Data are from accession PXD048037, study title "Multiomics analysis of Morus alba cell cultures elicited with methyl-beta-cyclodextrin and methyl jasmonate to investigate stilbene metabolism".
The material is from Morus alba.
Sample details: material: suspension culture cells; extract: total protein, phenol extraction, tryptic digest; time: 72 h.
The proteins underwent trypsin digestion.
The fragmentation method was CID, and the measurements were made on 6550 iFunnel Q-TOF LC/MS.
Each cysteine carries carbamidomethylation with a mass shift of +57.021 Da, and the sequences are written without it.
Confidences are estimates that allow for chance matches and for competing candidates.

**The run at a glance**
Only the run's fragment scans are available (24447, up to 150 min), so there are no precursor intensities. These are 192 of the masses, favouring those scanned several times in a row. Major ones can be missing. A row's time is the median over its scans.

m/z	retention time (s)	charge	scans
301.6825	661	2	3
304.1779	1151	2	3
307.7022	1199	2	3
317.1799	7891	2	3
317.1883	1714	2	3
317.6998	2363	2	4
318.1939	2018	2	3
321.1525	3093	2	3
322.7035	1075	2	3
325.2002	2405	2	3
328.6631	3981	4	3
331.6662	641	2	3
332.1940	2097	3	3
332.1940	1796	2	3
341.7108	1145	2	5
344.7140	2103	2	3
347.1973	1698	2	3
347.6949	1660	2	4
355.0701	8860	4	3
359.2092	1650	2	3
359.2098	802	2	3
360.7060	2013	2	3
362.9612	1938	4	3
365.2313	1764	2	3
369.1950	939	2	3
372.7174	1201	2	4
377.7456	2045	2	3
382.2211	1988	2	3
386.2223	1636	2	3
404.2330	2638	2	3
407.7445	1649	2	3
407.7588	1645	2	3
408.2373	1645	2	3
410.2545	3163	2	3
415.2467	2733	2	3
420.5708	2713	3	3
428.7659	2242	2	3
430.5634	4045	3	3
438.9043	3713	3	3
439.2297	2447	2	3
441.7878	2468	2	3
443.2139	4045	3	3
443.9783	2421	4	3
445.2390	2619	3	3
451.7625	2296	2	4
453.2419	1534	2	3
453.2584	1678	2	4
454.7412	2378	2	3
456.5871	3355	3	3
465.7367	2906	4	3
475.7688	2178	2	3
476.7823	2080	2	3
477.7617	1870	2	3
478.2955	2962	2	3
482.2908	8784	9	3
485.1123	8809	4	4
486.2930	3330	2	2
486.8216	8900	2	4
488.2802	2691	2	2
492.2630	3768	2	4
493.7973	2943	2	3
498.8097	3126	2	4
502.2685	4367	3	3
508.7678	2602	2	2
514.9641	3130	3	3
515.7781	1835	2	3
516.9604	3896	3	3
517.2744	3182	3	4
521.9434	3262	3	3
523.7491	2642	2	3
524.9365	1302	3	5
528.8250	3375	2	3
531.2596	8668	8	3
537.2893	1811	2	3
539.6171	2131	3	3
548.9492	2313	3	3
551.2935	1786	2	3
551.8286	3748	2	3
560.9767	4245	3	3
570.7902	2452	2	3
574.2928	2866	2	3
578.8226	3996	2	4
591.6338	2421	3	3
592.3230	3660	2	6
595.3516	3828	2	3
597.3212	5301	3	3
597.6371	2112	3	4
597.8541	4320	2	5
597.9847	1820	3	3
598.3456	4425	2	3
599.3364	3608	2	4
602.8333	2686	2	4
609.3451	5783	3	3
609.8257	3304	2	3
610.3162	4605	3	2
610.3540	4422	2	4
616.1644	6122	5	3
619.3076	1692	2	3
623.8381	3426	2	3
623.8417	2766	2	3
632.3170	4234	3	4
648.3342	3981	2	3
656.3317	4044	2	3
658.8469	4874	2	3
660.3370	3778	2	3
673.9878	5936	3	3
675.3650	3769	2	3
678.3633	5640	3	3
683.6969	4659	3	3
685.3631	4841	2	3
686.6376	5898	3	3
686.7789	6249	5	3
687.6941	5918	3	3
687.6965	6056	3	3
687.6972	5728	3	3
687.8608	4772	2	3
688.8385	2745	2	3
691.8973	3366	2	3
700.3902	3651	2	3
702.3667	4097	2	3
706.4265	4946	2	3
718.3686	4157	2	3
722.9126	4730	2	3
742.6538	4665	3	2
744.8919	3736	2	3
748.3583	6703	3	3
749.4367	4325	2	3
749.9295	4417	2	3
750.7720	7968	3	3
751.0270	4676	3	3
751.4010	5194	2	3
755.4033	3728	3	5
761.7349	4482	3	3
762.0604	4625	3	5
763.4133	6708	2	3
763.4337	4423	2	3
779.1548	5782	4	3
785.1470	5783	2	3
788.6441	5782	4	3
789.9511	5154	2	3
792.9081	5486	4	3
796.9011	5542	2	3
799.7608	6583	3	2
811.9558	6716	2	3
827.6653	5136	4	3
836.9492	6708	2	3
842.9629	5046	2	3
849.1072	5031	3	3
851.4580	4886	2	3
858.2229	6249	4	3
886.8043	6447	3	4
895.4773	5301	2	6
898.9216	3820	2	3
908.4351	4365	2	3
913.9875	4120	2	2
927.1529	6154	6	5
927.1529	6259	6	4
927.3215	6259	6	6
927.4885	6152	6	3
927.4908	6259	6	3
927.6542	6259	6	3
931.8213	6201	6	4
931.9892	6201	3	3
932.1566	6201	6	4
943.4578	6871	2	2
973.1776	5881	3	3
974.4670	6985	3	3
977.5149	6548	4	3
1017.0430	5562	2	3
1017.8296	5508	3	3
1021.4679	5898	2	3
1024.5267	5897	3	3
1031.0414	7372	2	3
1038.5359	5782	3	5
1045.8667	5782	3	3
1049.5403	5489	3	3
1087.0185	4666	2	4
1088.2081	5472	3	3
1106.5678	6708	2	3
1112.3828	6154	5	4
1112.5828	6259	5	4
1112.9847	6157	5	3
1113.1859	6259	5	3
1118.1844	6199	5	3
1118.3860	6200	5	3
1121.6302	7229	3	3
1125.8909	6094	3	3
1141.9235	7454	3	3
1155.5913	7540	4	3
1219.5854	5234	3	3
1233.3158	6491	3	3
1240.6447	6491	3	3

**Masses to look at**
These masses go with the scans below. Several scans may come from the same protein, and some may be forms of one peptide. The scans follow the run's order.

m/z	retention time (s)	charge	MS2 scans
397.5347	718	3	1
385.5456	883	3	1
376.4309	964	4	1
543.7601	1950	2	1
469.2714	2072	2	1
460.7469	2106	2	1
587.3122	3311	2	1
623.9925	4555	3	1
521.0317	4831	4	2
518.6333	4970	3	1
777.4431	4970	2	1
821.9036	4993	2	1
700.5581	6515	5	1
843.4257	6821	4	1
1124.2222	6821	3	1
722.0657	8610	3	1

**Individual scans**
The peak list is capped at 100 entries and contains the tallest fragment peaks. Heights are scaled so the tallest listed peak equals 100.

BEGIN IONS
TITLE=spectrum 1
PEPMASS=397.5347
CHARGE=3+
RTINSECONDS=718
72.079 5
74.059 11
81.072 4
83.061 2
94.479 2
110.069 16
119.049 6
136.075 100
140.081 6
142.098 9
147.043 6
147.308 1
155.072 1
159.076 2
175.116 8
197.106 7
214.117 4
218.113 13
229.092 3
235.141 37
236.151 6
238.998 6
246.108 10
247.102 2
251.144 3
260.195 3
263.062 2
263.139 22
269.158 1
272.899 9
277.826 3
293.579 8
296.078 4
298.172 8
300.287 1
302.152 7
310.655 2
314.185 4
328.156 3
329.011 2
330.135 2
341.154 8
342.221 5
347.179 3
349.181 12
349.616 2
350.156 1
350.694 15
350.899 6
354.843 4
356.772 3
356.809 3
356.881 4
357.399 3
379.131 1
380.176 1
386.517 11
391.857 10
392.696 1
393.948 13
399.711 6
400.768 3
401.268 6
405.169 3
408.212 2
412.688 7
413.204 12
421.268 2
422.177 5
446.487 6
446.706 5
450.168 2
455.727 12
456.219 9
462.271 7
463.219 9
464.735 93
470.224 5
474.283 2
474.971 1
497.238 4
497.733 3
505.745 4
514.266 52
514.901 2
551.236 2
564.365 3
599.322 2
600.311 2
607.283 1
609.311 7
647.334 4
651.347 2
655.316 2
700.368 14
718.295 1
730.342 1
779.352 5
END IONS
Peak annotations:
| m/z | ion |
|---|---|
| 175.116 | y1+ |
| 349.181 | y3+ |
| 462.271 | y4+ |
| 599.322 | y5+ |
| 700.368 | y6+ |
| 350.694 | y6++ |
| 464.735 | y8++ |
| 514.266 | y9++ |
| 263.139 | b2+ |
| 455.727 | y8-H2O++ |
| 505.745 | y9-NH3++ |
| 413.204 | b7-NH3++ |
| 456.219 | b8-H2O++ |
| 235.141 | a2+ |
| 391.857 | parent-NH3+++ |
| 214.117 | internal VN |
| 229.092 | internal NN |
| 72.079 | immonium V |
| 74.059 | immonium T |
| 110.069 | immonium H |
| 136.075 | immonium Y |
Call: YVNNTHLSSR
Est. probability: 99%

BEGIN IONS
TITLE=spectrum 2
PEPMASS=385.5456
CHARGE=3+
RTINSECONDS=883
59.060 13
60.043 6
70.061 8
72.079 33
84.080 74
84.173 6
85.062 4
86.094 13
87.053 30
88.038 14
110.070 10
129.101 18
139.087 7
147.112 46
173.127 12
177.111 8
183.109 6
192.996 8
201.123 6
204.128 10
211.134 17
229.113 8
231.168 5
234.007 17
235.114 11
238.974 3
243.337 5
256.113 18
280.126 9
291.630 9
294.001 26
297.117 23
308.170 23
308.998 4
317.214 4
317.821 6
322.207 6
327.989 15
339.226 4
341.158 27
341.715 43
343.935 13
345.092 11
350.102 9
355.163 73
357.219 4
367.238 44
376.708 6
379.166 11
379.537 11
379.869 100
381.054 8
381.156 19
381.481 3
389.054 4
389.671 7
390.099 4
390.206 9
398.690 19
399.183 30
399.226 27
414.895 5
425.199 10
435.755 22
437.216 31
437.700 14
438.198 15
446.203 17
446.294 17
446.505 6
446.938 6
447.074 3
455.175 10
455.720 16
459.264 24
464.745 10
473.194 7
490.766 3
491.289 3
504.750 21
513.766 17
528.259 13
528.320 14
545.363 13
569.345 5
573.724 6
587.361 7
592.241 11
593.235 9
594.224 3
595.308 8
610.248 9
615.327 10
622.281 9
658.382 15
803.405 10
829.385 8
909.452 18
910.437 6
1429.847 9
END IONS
Peak annotations:
| m/z | ion |
|---|---|
| 147.112 | y1+ |
| 446.294 | y4+ |
| 545.363 | y5+ |
| 341.715 | y6++ |
| 399.226 | y7++ |
| 513.766 | y9++ |
| 473.194 | b4+ |
| 610.248 | b5+ |
| 355.163 | b6++ |
| 398.690 | b7++ |
| 909.452 | b8+ |
| 504.750 | b9++ |
| 129.101 | y1-H2O+ |
| 592.241 | b5-H2O+ |
| 593.235 | b5-NH3+ |
| 297.117 | b5-NH3++ |
| 389.671 | b7-H2O++ |
| 379.537 | parent-H2O+++ |
| 379.869 | parent-NH3+++ |
| 60.043 | immonium S |
| 72.079 | immonium V |
| 84.080 | immonium K-NH3 |
| 86.094 | immonium L/I |
| 88.038 | immonium D |
| 110.070 | immonium H |
Call: KNDDHVSLVK
Est. probability: 99%

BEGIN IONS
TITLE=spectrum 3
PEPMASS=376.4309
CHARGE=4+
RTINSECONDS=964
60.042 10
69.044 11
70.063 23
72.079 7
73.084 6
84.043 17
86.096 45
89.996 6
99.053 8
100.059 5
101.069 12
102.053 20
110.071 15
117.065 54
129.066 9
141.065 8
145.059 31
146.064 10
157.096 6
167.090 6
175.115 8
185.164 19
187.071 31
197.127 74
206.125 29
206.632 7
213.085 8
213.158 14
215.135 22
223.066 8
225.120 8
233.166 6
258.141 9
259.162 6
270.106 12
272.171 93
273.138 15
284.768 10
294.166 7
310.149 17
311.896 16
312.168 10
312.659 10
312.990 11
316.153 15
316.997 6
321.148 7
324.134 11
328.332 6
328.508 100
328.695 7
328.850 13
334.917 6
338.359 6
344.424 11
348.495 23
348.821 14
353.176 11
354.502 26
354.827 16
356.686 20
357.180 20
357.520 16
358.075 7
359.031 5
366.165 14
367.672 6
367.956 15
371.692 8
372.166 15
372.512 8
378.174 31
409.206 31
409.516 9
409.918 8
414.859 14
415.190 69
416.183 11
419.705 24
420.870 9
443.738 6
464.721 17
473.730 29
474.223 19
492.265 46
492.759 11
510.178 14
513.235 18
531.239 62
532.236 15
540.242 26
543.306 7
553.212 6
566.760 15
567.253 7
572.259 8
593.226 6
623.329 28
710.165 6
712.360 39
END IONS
Peak annotations:
| m/z | ion |
|---|---|
| 206.125 | y3++ |
| 623.329 | y5+ |
| 312.168 | y5++ |
| 409.206 | y7++ |
| 273.138 | y7+++ |
| 473.730 | y8++ |
| 316.153 | y8+++ |
| 531.239 | y9++ |
| 354.502 | y9+++ |
| 566.760 | y10++ |
| 378.174 | y10+++ |
| 420.870 | y11+++ |
| 294.166 | y2-H2O+ |
| 371.692 | y6-H2O++ |
| 464.721 | y8-H2O++ |
| 225.120 | b2-H2O+ |
| 353.176 | b3-H2O+ |
| 215.135 | a2+ |
| 70.063 | immonium P |
| 72.079 | immonium V |
| 84.043 | immonium E-H2O |
| 86.096 | immonium L/I |
| 110.071 | immonium H |
Call: ELQADEGHPDVHR
Est. probability: 99%

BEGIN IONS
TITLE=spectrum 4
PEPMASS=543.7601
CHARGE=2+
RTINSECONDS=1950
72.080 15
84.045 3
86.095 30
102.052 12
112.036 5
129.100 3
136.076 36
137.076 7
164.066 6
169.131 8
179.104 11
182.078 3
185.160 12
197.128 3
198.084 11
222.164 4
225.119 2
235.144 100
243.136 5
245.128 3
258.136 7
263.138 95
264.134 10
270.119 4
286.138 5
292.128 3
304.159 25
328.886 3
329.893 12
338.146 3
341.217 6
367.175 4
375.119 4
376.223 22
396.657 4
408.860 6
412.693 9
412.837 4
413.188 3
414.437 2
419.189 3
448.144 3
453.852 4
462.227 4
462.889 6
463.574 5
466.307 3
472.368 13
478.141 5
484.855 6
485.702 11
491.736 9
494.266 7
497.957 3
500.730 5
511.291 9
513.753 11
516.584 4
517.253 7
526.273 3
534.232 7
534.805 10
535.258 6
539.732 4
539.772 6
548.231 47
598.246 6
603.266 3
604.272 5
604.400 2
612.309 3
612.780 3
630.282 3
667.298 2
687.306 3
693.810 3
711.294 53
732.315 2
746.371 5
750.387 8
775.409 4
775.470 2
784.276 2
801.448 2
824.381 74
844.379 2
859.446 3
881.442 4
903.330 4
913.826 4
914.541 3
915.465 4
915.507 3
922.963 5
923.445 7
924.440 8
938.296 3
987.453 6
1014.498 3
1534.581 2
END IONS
Peak annotations:
| m/z | ion |
|---|---|
| 304.159 | y2+ |
| 419.189 | y3+ |
| 548.231 | y4+ |
| 711.294 | y5+ |
| 824.381 | y6+ |
| 412.693 | y6++ |
| 923.445 | y7+ |
| 462.227 | y7++ |
| 263.138 | b2+ |
| 376.223 | b3+ |
| 245.128 | b2-H2O+ |
| 235.144 | a2+ |
| 72.080 | immonium V |
| 84.045 | immonium E-H2O |
| 86.095 | immonium L/I |
| 136.076 | immonium Y |
| 924.440 | y7+ isotope |
Call: YVLYEDER
Est. probability: 99%

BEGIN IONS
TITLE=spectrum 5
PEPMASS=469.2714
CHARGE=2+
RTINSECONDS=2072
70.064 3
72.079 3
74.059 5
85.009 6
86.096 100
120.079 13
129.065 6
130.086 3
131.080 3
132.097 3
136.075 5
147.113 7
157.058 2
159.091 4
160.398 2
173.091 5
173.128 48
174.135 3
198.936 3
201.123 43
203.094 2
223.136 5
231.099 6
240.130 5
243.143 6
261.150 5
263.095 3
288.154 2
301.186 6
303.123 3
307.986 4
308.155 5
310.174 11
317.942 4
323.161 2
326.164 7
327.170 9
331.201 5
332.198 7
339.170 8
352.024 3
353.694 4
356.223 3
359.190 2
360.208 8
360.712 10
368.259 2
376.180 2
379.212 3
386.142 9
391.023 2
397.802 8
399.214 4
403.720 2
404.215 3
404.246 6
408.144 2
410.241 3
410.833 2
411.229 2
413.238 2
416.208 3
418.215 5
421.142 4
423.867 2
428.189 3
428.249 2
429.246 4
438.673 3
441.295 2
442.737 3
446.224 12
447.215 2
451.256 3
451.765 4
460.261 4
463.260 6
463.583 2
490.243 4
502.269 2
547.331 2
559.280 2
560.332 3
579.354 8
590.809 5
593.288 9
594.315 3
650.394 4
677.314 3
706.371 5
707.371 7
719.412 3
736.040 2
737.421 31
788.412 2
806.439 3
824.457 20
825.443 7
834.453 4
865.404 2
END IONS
Peak annotations:
| m/z | ion |
|---|---|
| 147.113 | y1+ |
| 310.174 | y2+ |
| 579.354 | y5+ |
| 650.394 | y6+ |
| 737.421 | y7+ |
| 824.457 | y8+ |
| 201.123 | b2+ |
| 288.154 | b3+ |
| 359.190 | b4+ |
| 416.208 | b5+ |
| 130.086 | y1-NH3+ |
| 719.412 | y7-H2O+ |
| 360.208 | y7-H2O++ |
| 806.439 | y8-H2O+ |
| 403.720 | y8-H2O++ |
| 404.215 | y8-NH3++ |
| 173.128 | a2+ |
| 331.201 | a4+ |
| 460.261 | parent-H2O++ |
| 129.065 | internal AG |
| 72.079 | immonium V |
| 86.096 | immonium L/I |
| 136.075 | immonium Y |
Call: LSSAGLVYK
Est. probability: 99%

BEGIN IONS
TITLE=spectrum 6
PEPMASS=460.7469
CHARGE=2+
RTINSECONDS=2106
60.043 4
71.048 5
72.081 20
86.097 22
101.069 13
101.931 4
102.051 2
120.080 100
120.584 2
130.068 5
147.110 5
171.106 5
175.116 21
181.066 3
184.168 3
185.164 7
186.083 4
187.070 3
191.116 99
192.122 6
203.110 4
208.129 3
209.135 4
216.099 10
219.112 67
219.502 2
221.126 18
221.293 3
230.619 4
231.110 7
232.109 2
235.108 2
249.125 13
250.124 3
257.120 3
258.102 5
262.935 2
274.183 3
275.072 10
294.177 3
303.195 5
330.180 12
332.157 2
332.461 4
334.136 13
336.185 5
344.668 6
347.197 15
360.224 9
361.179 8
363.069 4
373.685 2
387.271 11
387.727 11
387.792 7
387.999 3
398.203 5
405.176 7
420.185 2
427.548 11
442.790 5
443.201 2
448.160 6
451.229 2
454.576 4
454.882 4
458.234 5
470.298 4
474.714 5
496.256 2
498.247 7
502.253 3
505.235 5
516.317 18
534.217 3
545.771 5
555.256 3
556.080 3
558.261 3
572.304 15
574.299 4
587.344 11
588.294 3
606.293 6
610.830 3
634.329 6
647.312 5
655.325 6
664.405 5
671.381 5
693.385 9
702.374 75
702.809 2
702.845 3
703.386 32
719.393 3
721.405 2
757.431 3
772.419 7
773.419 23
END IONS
Peak annotations:
| m/z | ion |
|---|---|
| 175.116 | y1+ |
| 274.183 | y2+ |
| 387.271 | y3+ |
| 516.317 | y4+ |
| 587.344 | y5+ |
| 294.177 | y5++ |
| 702.374 | y6+ |
| 773.419 | y7+ |
| 219.112 | b2+ |
| 334.136 | b3+ |
| 405.176 | b4+ |
| 534.217 | b5+ |
| 647.312 | b6+ |
| 191.116 | a2+ |
| 187.070 | internal AD |
| 72.081 | immonium V |
| 86.097 | immonium L/I |
| 120.080 | immonium F |
Call: FADAEIVR
Est. probability: 99%

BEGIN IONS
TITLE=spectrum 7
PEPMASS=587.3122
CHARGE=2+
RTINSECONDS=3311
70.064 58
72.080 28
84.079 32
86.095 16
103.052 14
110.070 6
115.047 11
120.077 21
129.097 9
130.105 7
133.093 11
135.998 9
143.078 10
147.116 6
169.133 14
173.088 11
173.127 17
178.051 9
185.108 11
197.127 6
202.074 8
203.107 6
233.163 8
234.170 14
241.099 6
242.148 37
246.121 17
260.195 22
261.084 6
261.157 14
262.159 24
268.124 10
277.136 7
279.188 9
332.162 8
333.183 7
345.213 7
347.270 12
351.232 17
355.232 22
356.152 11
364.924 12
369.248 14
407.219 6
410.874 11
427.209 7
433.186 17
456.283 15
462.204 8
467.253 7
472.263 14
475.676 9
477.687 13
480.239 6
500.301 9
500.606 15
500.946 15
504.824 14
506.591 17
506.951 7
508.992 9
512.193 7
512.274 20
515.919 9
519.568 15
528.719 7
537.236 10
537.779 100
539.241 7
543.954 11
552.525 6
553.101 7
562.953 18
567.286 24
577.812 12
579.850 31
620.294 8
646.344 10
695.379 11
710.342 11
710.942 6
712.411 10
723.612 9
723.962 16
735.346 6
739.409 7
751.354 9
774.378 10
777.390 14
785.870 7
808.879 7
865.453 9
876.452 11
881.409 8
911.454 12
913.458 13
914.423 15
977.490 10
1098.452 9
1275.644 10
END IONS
Peak annotations:
| m/z | ion |
|---|---|
| 260.195 | y2+ |
| 777.390 | y7+ |
| 876.452 | y8+ |
| 977.490 | y9+ |
| 537.779 | y10++ |
| 197.127 | b2+ |
| 512.274 | b5+ |
| 914.423 | b9+ |
| 456.283 | y4-H2O+ |
| 480.239 | y9-H2O++ |
| 169.133 | a2+ |
| 70.064 | immonium P |
| 72.080 | immonium V |
| 84.079 | immonium K-NH3 |
| 86.095 | immonium L/I |
Call: VPTVDGMVDLK
Est. probability: 99%

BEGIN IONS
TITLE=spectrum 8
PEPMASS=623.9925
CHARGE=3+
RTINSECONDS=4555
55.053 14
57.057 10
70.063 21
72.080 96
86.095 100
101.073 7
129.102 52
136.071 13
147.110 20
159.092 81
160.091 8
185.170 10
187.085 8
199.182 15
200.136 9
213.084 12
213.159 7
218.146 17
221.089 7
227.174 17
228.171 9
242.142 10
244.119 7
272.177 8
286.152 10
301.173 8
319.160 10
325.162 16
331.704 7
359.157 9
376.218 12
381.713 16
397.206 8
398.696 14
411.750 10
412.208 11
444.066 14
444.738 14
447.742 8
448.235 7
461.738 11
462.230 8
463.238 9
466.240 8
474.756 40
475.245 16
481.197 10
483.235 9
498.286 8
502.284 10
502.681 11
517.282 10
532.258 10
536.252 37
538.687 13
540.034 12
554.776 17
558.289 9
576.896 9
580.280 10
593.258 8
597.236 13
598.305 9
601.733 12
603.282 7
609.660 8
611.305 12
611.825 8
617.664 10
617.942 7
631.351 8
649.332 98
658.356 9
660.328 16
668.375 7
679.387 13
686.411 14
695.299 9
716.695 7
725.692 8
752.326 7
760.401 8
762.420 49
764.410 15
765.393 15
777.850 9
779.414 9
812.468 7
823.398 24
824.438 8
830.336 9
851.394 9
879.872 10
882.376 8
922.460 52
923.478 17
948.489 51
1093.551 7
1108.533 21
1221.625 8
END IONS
Peak annotations:
| m/z | ion |
|---|---|
| 218.146 | y2+ |
| 376.218 | y4+ |
| 536.252 | y5+ |
| 649.332 | y6+ |
| 762.420 | y7+ |
| 381.713 | y7++ |
| 948.489 | y8+ |
| 474.756 | y8++ |
| 228.171 | b2+ |
| 660.328 | b6+ |
| 823.398 | b7+ |
| 412.208 | b7++ |
| 922.460 | b8+ |
| 461.738 | b8++ |
| 1108.533 | b9+ |
| 554.776 | b9++ |
| 1221.625 | b10+ |
| 129.102 | y1-H2O+ |
| 466.240 | y8-NH3++ |
| 199.182 | internal LI-CO |
| 213.084 | internal DP |
| 227.174 | internal LI |
| 286.152 | internal VW |
| 580.280 | internal PYGYV |
| 70.063 | immonium P |
| 72.080 | immonium V |
| 86.095 | immonium L/I |
| 159.092 | immonium W |
Call: VKDPYGYVWLICSAAK
Est. probability: 99%

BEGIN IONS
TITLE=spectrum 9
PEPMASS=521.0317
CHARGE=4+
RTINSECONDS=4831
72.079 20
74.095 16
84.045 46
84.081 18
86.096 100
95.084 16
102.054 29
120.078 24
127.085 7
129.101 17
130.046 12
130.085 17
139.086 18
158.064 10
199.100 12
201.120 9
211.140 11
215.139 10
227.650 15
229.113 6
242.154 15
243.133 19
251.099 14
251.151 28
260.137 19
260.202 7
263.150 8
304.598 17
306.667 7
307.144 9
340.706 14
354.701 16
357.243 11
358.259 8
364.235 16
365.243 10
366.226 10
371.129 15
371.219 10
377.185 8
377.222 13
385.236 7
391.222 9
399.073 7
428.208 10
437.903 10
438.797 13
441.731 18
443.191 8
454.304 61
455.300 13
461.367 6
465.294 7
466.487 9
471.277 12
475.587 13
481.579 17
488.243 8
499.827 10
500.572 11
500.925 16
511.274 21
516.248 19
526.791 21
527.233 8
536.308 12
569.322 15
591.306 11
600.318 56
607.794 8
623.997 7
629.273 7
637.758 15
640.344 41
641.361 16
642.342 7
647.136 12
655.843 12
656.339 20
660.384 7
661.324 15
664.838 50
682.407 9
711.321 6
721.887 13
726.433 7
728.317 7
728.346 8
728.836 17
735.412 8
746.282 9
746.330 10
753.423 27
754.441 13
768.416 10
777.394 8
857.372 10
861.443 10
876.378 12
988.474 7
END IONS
Peak annotations:
| m/z | ion |
|---|---|
| 260.202 | y2+ |
| 357.243 | y3+ |
| 454.304 | y4+ |
| 569.322 | y5+ |
| 682.407 | y6+ |
| 471.277 | y8++ |
| 600.318 | y10++ |
| 664.838 | y11++ |
| 251.151 | b2+ |
| 364.235 | b3+ |
| 640.344 | b5+ |
| 753.423 | b6+ |
| 377.222 | b6++ |
| 441.731 | b7++ |
| 129.101 | y1-H2O+ |
| 130.085 | y1-NH3+ |
| 526.791 | y9-H2O++ |
| 591.306 | y10-H2O++ |
| 655.843 | y11-H2O++ |
| 656.339 | y11-NH3++ |
| 777.394 | y13-NH3++ |
| 735.412 | b6-H2O+ |
| 84.045 | immonium E-H2O |
| 84.081 | immonium K-NH3 |
| 86.096 | immonium L/I |
| 102.054 | immonium E |
| 120.078 | immonium F |
Call: LHLFELEEEMKIDPPIK
Est. probability: 99%

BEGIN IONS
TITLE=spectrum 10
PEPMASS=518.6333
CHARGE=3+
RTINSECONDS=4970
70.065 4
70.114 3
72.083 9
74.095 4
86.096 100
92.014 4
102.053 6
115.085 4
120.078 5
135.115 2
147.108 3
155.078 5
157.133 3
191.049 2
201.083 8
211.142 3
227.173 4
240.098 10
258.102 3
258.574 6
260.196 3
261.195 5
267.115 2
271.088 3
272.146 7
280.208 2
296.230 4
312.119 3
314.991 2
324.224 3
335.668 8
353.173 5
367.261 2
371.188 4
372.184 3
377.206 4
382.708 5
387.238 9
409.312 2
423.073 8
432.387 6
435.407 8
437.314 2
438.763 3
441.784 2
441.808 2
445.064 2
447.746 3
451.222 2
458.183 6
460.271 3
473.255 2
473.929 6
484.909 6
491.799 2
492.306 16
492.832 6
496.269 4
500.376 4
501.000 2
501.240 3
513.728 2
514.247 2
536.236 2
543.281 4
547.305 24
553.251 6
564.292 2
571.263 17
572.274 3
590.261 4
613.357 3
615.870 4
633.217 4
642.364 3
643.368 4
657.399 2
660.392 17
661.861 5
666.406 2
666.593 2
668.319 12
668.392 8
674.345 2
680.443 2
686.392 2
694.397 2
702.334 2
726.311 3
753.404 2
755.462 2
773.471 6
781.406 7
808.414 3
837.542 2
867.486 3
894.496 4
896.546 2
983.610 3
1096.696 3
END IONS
Peak annotations:
| m/z | ion |
|---|---|
| 260.196 | y2+ |
| 460.271 | y4+ |
| 547.305 | y5+ |
| 660.392 | y6+ |
| 773.471 | y7+ |
| 387.238 | y7++ |
| 983.610 | y9+ |
| 492.306 | y9++ |
| 1096.696 | y10+ |
| 201.083 | b2+ |
| 458.183 | b4+ |
| 571.263 | b5+ |
| 668.319 | b6+ |
| 781.406 | b7+ |
| 894.496 | b8+ |
| 643.368 | y6-NH3+ |
| 755.462 | y7-H2O+ |
| 668.392 | y12-H2O++ |
| 312.119 | b3-NH3+ |
| 553.251 | b5-H2O+ |
| 753.404 | a7+ |
| 211.142 | internal LP |
| 227.173 | internal LI |
| 324.224 | internal LPL |
| 371.188 | internal QEL |
| 70.065 | immonium P |
| 86.096 | immonium L/I |
Call: AEQELPLILSAELK
Est. probability: 99%

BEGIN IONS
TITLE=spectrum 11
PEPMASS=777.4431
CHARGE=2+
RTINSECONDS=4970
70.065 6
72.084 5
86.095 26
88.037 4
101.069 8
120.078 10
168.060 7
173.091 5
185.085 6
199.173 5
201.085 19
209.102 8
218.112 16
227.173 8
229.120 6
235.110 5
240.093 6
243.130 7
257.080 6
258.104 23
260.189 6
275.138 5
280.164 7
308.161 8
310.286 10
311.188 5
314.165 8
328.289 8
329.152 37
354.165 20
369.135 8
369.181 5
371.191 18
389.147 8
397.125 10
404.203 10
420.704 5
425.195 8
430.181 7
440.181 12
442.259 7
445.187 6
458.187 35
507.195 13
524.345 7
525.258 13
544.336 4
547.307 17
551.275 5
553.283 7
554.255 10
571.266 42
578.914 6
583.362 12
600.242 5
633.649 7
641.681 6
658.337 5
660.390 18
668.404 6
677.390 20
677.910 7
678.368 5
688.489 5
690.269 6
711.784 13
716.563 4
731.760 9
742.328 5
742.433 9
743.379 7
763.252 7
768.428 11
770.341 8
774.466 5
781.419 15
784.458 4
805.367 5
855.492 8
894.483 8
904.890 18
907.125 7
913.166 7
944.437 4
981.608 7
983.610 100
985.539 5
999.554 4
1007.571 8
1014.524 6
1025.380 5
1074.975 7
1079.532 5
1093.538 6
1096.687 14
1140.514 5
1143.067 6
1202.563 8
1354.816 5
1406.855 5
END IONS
The same neutral mass as scan 10, in a different charge state and at about the same time. Recurring here: scan 10's b4+, b5+, b7+, b8+, y5+, y6+, y9+ and y10+.
Peak annotations:
| m/z | ion |
|---|---|
| 547.307 | y5+ |
| 660.390 | y6+ |
| 983.610 | y9+ |
| 1096.687 | y10+ |
| 677.390 | y12++ |
| 201.085 | b2+ |
| 329.152 | b3+ |
| 458.187 | b4+ |
| 571.266 | b5+ |
| 781.419 | b7+ |
| 894.483 | b8+ |
| 1007.571 | b9+ |
| 442.259 | y4-H2O+ |
| 668.404 | y12-H2O++ |
| 440.181 | b4-H2O+ |
| 554.255 | b5-NH3+ |
| 173.091 | a2+ |
| 768.428 | parent-H2O++ |
| 227.173 | internal LI |
| 371.191 | internal QEL |
| 524.345 | internal PLILS |
| 70.065 | immonium P |
| 86.095 | immonium L/I |
Call: AEQELPLILSAELK
Est. probability: 99%

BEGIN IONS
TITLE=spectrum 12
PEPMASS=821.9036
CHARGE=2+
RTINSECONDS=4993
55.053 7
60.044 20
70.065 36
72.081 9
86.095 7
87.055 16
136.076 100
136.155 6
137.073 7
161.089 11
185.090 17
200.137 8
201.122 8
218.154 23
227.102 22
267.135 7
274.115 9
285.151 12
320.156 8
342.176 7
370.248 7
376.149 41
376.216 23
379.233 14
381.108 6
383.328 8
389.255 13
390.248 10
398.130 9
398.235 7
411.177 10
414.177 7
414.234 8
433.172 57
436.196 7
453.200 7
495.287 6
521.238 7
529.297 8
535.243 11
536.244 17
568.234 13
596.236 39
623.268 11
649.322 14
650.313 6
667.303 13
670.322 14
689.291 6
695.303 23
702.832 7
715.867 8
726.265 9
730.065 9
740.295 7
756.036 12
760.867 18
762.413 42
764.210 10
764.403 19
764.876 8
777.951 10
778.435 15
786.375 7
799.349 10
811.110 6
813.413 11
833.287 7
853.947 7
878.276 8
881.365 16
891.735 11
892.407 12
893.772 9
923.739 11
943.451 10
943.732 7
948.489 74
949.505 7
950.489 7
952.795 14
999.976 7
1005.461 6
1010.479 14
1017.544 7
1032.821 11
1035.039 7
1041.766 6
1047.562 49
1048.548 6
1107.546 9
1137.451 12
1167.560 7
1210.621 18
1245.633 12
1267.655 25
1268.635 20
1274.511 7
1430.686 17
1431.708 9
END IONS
Against scan 8, this peptide measures about 227.16 Da lighter. The peaks in common include scan 8's y4+, y5+, y6+, y7+ and y8+. Shifted by that mass: scan 8's b6+ to 433.172 (b4+ here), b7+ to 596.236 (b5+ here), b8+ to 695.303 (b6+ here).
Peak annotations:
| m/z | ion |
|---|---|
| 218.154 | y2+ |
| 376.216 | y4+ |
| 536.244 | y5+ |
| 649.322 | y6+ |
| 762.413 | y7+ |
| 948.489 | y8+ |
| 1047.562 | y9+ |
| 1210.621 | y10+ |
| 1267.655 | y11+ |
| 1430.686 | y12+ |
| 715.867 | y12++ |
| 376.149 | b3+ |
| 433.172 | b4+ |
| 596.236 | b5+ |
| 695.303 | b6+ |
| 1107.546 | b9+ |
| 200.137 | y2-H2O+ |
| 201.122 | y2-NH3+ |
| 185.090 | a2+ |
| 568.234 | a5+ |
| 667.303 | a6+ |
| 60.044 | immonium S |
| 70.065 | immonium P |
| 72.081 | immonium V |
| 86.095 | immonium L/I |
| 136.076 | immonium Y |
Call: DPYGYVWLICSAAK
Est. probability: 99%

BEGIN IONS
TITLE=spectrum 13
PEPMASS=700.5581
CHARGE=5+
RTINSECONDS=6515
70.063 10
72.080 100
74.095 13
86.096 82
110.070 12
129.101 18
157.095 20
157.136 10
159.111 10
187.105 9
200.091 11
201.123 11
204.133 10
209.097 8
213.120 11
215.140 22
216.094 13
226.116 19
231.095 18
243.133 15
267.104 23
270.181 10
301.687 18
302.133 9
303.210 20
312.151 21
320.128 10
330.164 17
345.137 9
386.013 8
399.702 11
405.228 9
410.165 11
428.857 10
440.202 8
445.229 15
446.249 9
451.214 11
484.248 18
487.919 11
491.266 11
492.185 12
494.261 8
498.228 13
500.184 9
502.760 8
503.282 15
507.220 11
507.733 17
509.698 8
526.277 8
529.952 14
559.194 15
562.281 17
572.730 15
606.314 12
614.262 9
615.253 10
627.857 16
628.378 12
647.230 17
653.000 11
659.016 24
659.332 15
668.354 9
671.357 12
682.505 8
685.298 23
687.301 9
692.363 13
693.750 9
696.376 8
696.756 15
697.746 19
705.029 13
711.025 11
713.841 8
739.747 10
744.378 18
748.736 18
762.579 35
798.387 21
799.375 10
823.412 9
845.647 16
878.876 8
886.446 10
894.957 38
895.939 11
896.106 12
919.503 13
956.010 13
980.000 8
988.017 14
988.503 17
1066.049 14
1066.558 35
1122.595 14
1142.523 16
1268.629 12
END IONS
Peak annotations:
| m/z | ion |
|---|---|
| 303.210 | y2+ |
| 744.378 | y12++ |
| 894.957 | y15++ |
| 988.017 | y17++ |
| 659.016 | y17+++ |
| 1066.049 | y19++ |
| 711.025 | y19+++ |
| 1122.595 | y20++ |
| 748.736 | y20+++ |
| 267.104 | b2+ |
| 614.262 | b5+ |
| 685.298 | b6+ |
| 798.387 | b7+ |
| 1142.523 | b10+ |
| 129.101 | y1-H2O+ |
| 886.446 | y15-NH3++ |
| 498.228 | b9-H2O++ |
| 270.181 | internal LGV |
| 72.080 | immonium V |
| 86.096 | immonium L/I |
| 110.070 | immonium H |
| 1066.558 | y19++ isotope |
Call: HEEFAALNTEILGVSVDSVFSHLAWVQTDRK
Est. probability: 90%

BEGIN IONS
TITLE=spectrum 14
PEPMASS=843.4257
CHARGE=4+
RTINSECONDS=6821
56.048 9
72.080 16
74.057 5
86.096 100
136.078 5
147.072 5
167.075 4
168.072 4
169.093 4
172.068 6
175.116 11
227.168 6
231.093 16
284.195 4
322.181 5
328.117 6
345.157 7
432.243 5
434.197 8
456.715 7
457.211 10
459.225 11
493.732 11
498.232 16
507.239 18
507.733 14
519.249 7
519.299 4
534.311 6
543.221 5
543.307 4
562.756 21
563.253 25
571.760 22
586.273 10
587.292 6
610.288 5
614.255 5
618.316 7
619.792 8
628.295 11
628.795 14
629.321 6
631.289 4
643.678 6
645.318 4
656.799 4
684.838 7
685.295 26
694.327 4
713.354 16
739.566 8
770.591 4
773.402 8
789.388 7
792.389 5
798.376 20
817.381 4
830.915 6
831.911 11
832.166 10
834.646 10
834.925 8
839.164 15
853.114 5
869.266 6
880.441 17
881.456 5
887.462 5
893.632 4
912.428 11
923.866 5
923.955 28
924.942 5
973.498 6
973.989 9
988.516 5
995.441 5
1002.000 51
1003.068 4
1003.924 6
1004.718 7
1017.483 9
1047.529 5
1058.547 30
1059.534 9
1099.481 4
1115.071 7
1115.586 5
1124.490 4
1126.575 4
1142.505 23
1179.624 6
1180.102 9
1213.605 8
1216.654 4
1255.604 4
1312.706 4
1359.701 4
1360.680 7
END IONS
Against scan 13, the neutral mass is about 128.08 Da lighter. Recurring here: scan 13's b5+, b6+, b7+ and b10+. Moved by the same mass, divided by the ion's charge: scan 13's y15++ to 830.915 (y14++ here), y17++ to 923.955 (y16++ here), y19++ to 1002.000 (y18++ here), y20++ to 1058.547 (y19++ here).
Peak annotations:
| m/z | ion |
|---|---|
| 175.116 | y1+ |
| 519.249 | y4+ |
| 618.316 | y5+ |
| 988.516 | y8+ |
| 1359.701 | y11+ |
| 773.402 | y13++ |
| 830.915 | y14++ |
| 880.441 | y15++ |
| 587.292 | y15+++ |
| 923.955 | y16++ |
| 973.498 | y17++ |
| 1002.000 | y18++ |
| 1058.547 | y19++ |
| 1115.071 | y20++ |
| 1179.624 | y21++ |
| 543.221 | b4+ |
| 614.255 | b5+ |
| 685.295 | b6+ |
| 798.376 | b7+ |
| 912.428 | b8+ |
| 456.715 | b8++ |
| 507.239 | b9++ |
| 1142.505 | b10+ |
| 571.760 | b10++ |
| 1255.604 | b11+ |
| 628.295 | b11++ |
| 684.838 | b12++ |
| 713.354 | b13++ |
| 995.441 | b9-H2O+ |
| 498.232 | b9-H2O++ |
| 1124.490 | b10-H2O+ |
| 562.756 | b10-H2O++ |
| 563.253 | b10-NH3++ |
| 619.792 | b11-NH3++ |
| 839.164 | parent-NH3++++ |
| 284.195 | internal ILG |
| 72.080 | immonium V |
| 86.096 | immonium L/I |
| 628.795 | b11++ isotope |
Call: HEEFAALNTEILGVSVDSVFSHLAWVQTDR
Est. probability: 99%

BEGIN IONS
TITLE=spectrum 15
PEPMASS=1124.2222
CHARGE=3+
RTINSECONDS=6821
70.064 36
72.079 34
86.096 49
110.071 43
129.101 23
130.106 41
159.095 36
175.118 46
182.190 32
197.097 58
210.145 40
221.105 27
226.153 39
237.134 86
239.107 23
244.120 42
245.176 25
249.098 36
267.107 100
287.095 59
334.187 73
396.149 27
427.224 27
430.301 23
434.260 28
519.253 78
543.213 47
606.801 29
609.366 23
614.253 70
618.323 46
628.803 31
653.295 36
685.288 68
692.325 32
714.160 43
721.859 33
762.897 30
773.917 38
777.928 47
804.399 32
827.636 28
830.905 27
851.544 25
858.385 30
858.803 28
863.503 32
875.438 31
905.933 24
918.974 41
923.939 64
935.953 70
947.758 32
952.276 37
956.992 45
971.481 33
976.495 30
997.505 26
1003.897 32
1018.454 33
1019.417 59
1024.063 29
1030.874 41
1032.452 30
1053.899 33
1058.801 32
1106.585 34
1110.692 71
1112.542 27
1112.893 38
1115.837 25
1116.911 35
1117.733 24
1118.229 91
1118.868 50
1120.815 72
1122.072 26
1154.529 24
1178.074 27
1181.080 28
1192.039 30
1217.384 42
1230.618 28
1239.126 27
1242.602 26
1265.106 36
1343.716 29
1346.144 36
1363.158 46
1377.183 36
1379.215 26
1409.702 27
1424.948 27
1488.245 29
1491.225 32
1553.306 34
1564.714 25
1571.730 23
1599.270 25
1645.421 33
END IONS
Same neutral mass as scan 14, at another charge and at about the same time. Recurring here: that scan's b4+, b5+, b6+, y1+, y4+, y5+ and y14++.
Peak annotations:
| m/z | ion |
|---|---|
| 175.118 | y1+ |
| 519.253 | y4+ |
| 618.323 | y5+ |
| 804.399 | y6+ |
| 875.438 | y7+ |
| 606.801 | y10++ |
| 830.905 | y14++ |
| 1343.716 | y24++ |
| 1379.215 | y25++ |
| 1488.245 | y27++ |
| 267.107 | b2+ |
| 396.149 | b3+ |
| 543.213 | b4+ |
| 614.253 | b5+ |
| 685.288 | b6+ |
| 762.897 | b14++ |
| 1377.183 | b25++ |
| 971.481 | y8-NH3+ |
| 1106.585 | y20-NH3++ |
| 249.098 | b2-H2O+ |
| 997.505 | b19-H2O++ |
| 1118.229 | parent-H2O+++ |
| 72.079 | immonium V |
| 86.096 | immonium L/I |
| 110.071 | immonium H |
Call: HEEFAALNTEILGVSVDSVFSHLAWVQTDR
Est. probability: 90%

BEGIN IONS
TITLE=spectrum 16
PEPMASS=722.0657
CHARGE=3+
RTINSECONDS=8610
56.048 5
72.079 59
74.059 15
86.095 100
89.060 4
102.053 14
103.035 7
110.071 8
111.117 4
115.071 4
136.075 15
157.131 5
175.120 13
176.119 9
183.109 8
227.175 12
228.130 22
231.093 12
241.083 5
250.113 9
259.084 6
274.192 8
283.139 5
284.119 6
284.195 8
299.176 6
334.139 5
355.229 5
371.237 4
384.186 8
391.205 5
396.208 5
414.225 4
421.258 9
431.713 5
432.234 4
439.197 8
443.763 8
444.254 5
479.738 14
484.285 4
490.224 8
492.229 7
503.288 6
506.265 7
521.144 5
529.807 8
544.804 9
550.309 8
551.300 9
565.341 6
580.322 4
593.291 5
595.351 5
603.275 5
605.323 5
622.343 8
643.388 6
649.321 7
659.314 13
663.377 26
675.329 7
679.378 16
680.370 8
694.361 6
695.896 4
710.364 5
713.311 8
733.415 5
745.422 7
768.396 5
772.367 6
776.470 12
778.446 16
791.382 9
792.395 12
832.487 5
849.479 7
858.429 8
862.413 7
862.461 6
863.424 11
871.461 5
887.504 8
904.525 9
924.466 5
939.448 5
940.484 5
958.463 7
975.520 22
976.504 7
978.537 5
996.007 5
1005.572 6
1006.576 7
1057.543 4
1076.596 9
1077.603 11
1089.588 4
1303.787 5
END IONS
Peak annotations:
| m/z | ion |
|---|---|
| 175.120 | y1+ |
| 274.192 | y2+ |
| 421.258 | y3+ |
| 550.309 | y4+ |
| 663.377 | y5+ |
| 776.470 | y6+ |
| 904.525 | y7+ |
| 1005.572 | y8+ |
| 503.288 | y8++ |
| 1076.596 | y9+ |
| 595.351 | y10++ |
| 887.504 | y16++ |
| 228.130 | b2+ |
| 391.205 | b3+ |
| 791.382 | b7+ |
| 975.520 | b9+ |
| 443.763 | y7-H2O++ |
| 444.254 | y7-NH3++ |
| 529.807 | y9-H2O++ |
| 643.388 | y11-NH3++ |
| 603.275 | b5-H2O+ |
| 227.175 | internal LI |
| 284.195 | internal VAL |
| 72.079 | immonium V |
| 74.059 | immonium T |
| 86.095 | immonium L/I |
| 136.075 | immonium Y |
| 1006.576 | y8+ isotope |
| 1077.603 | y9+ isotope |
Call: LNYTEAVALIATQILEFVR
Est. probability: 90%

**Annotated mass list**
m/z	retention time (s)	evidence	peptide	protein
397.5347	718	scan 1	YVNNTHLSSR	Uncharacterized protein (W9R7K2)
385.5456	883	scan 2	KNDDHVSLVK	14-3-3e protein (A0A0G2SJA8)
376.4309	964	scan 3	ELQADEGHPDVHR	Uncharacterized protein (W9R7K2)
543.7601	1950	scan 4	YVLYEDER	Uncharacterized protein (W9R7K2)
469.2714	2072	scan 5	LSSAGLVYK	Uncharacterized protein (W9R7K2)
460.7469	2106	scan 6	FADAEIVR	Uncharacterized protein (W9R7K2)
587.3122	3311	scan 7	VPTVDGMVDLK	Chaperone protein DnaJ (W9QNE7)
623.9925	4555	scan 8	VKDPYGYVWLICSAAK	VOC domain-containing protein (W9RDZ4)
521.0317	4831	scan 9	LHLFELEEEMKIDPPIK	Uncharacterized protein (W9R7K2)
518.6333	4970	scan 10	AEQELPLILSAELK	VOC domain-containing protein (W9RDZ4)
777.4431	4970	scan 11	AEQELPLILSAELK	VOC domain-containing protein (W9RDZ4)
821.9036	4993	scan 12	DPYGYVWLICSAAK	VOC domain-containing protein (W9RDZ4)
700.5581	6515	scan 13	HEEFAALNTEILGVSVDSVFSHLAWVQTDRK	thioredoxin-dependent peroxiredoxin (W9S0A5)
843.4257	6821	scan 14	HEEFAALNTEILGVSVDSVFSHLAWVQTDR	thioredoxin-dependent peroxiredoxin (W9S0A5)
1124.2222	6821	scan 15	HEEFAALNTEILGVSVDSVFSHLAWVQTDR	thioredoxin-dependent peroxiredoxin (W9S0A5)
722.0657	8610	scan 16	LNYTEAVALIATQILEFVR	ure

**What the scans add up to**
- Scans 1, 3, 4, 5, 6 and 9: 6 peptides of Uncharacterized protein (L484_001701, W9R7K2, Morus notabilis). These scans cover residues 89-96, 142-150, 160-172, 203-212 and 290-314 of its 385 residues.
- Scans 8, 10, 11 and 12: 3 peptides of VOC domain-containing protein (L484_015849, W9RDZ4, Morus notabilis). These scans cover residues 60-73 and 142-157 of its 164 residues.
- Scans 13, 14 and 15: 2 peptides of thioredoxin-dependent peroxiredoxin (L484_018842, W9S0A5, Morus notabilis). These scans cover residues 127-157 of its 263 residues.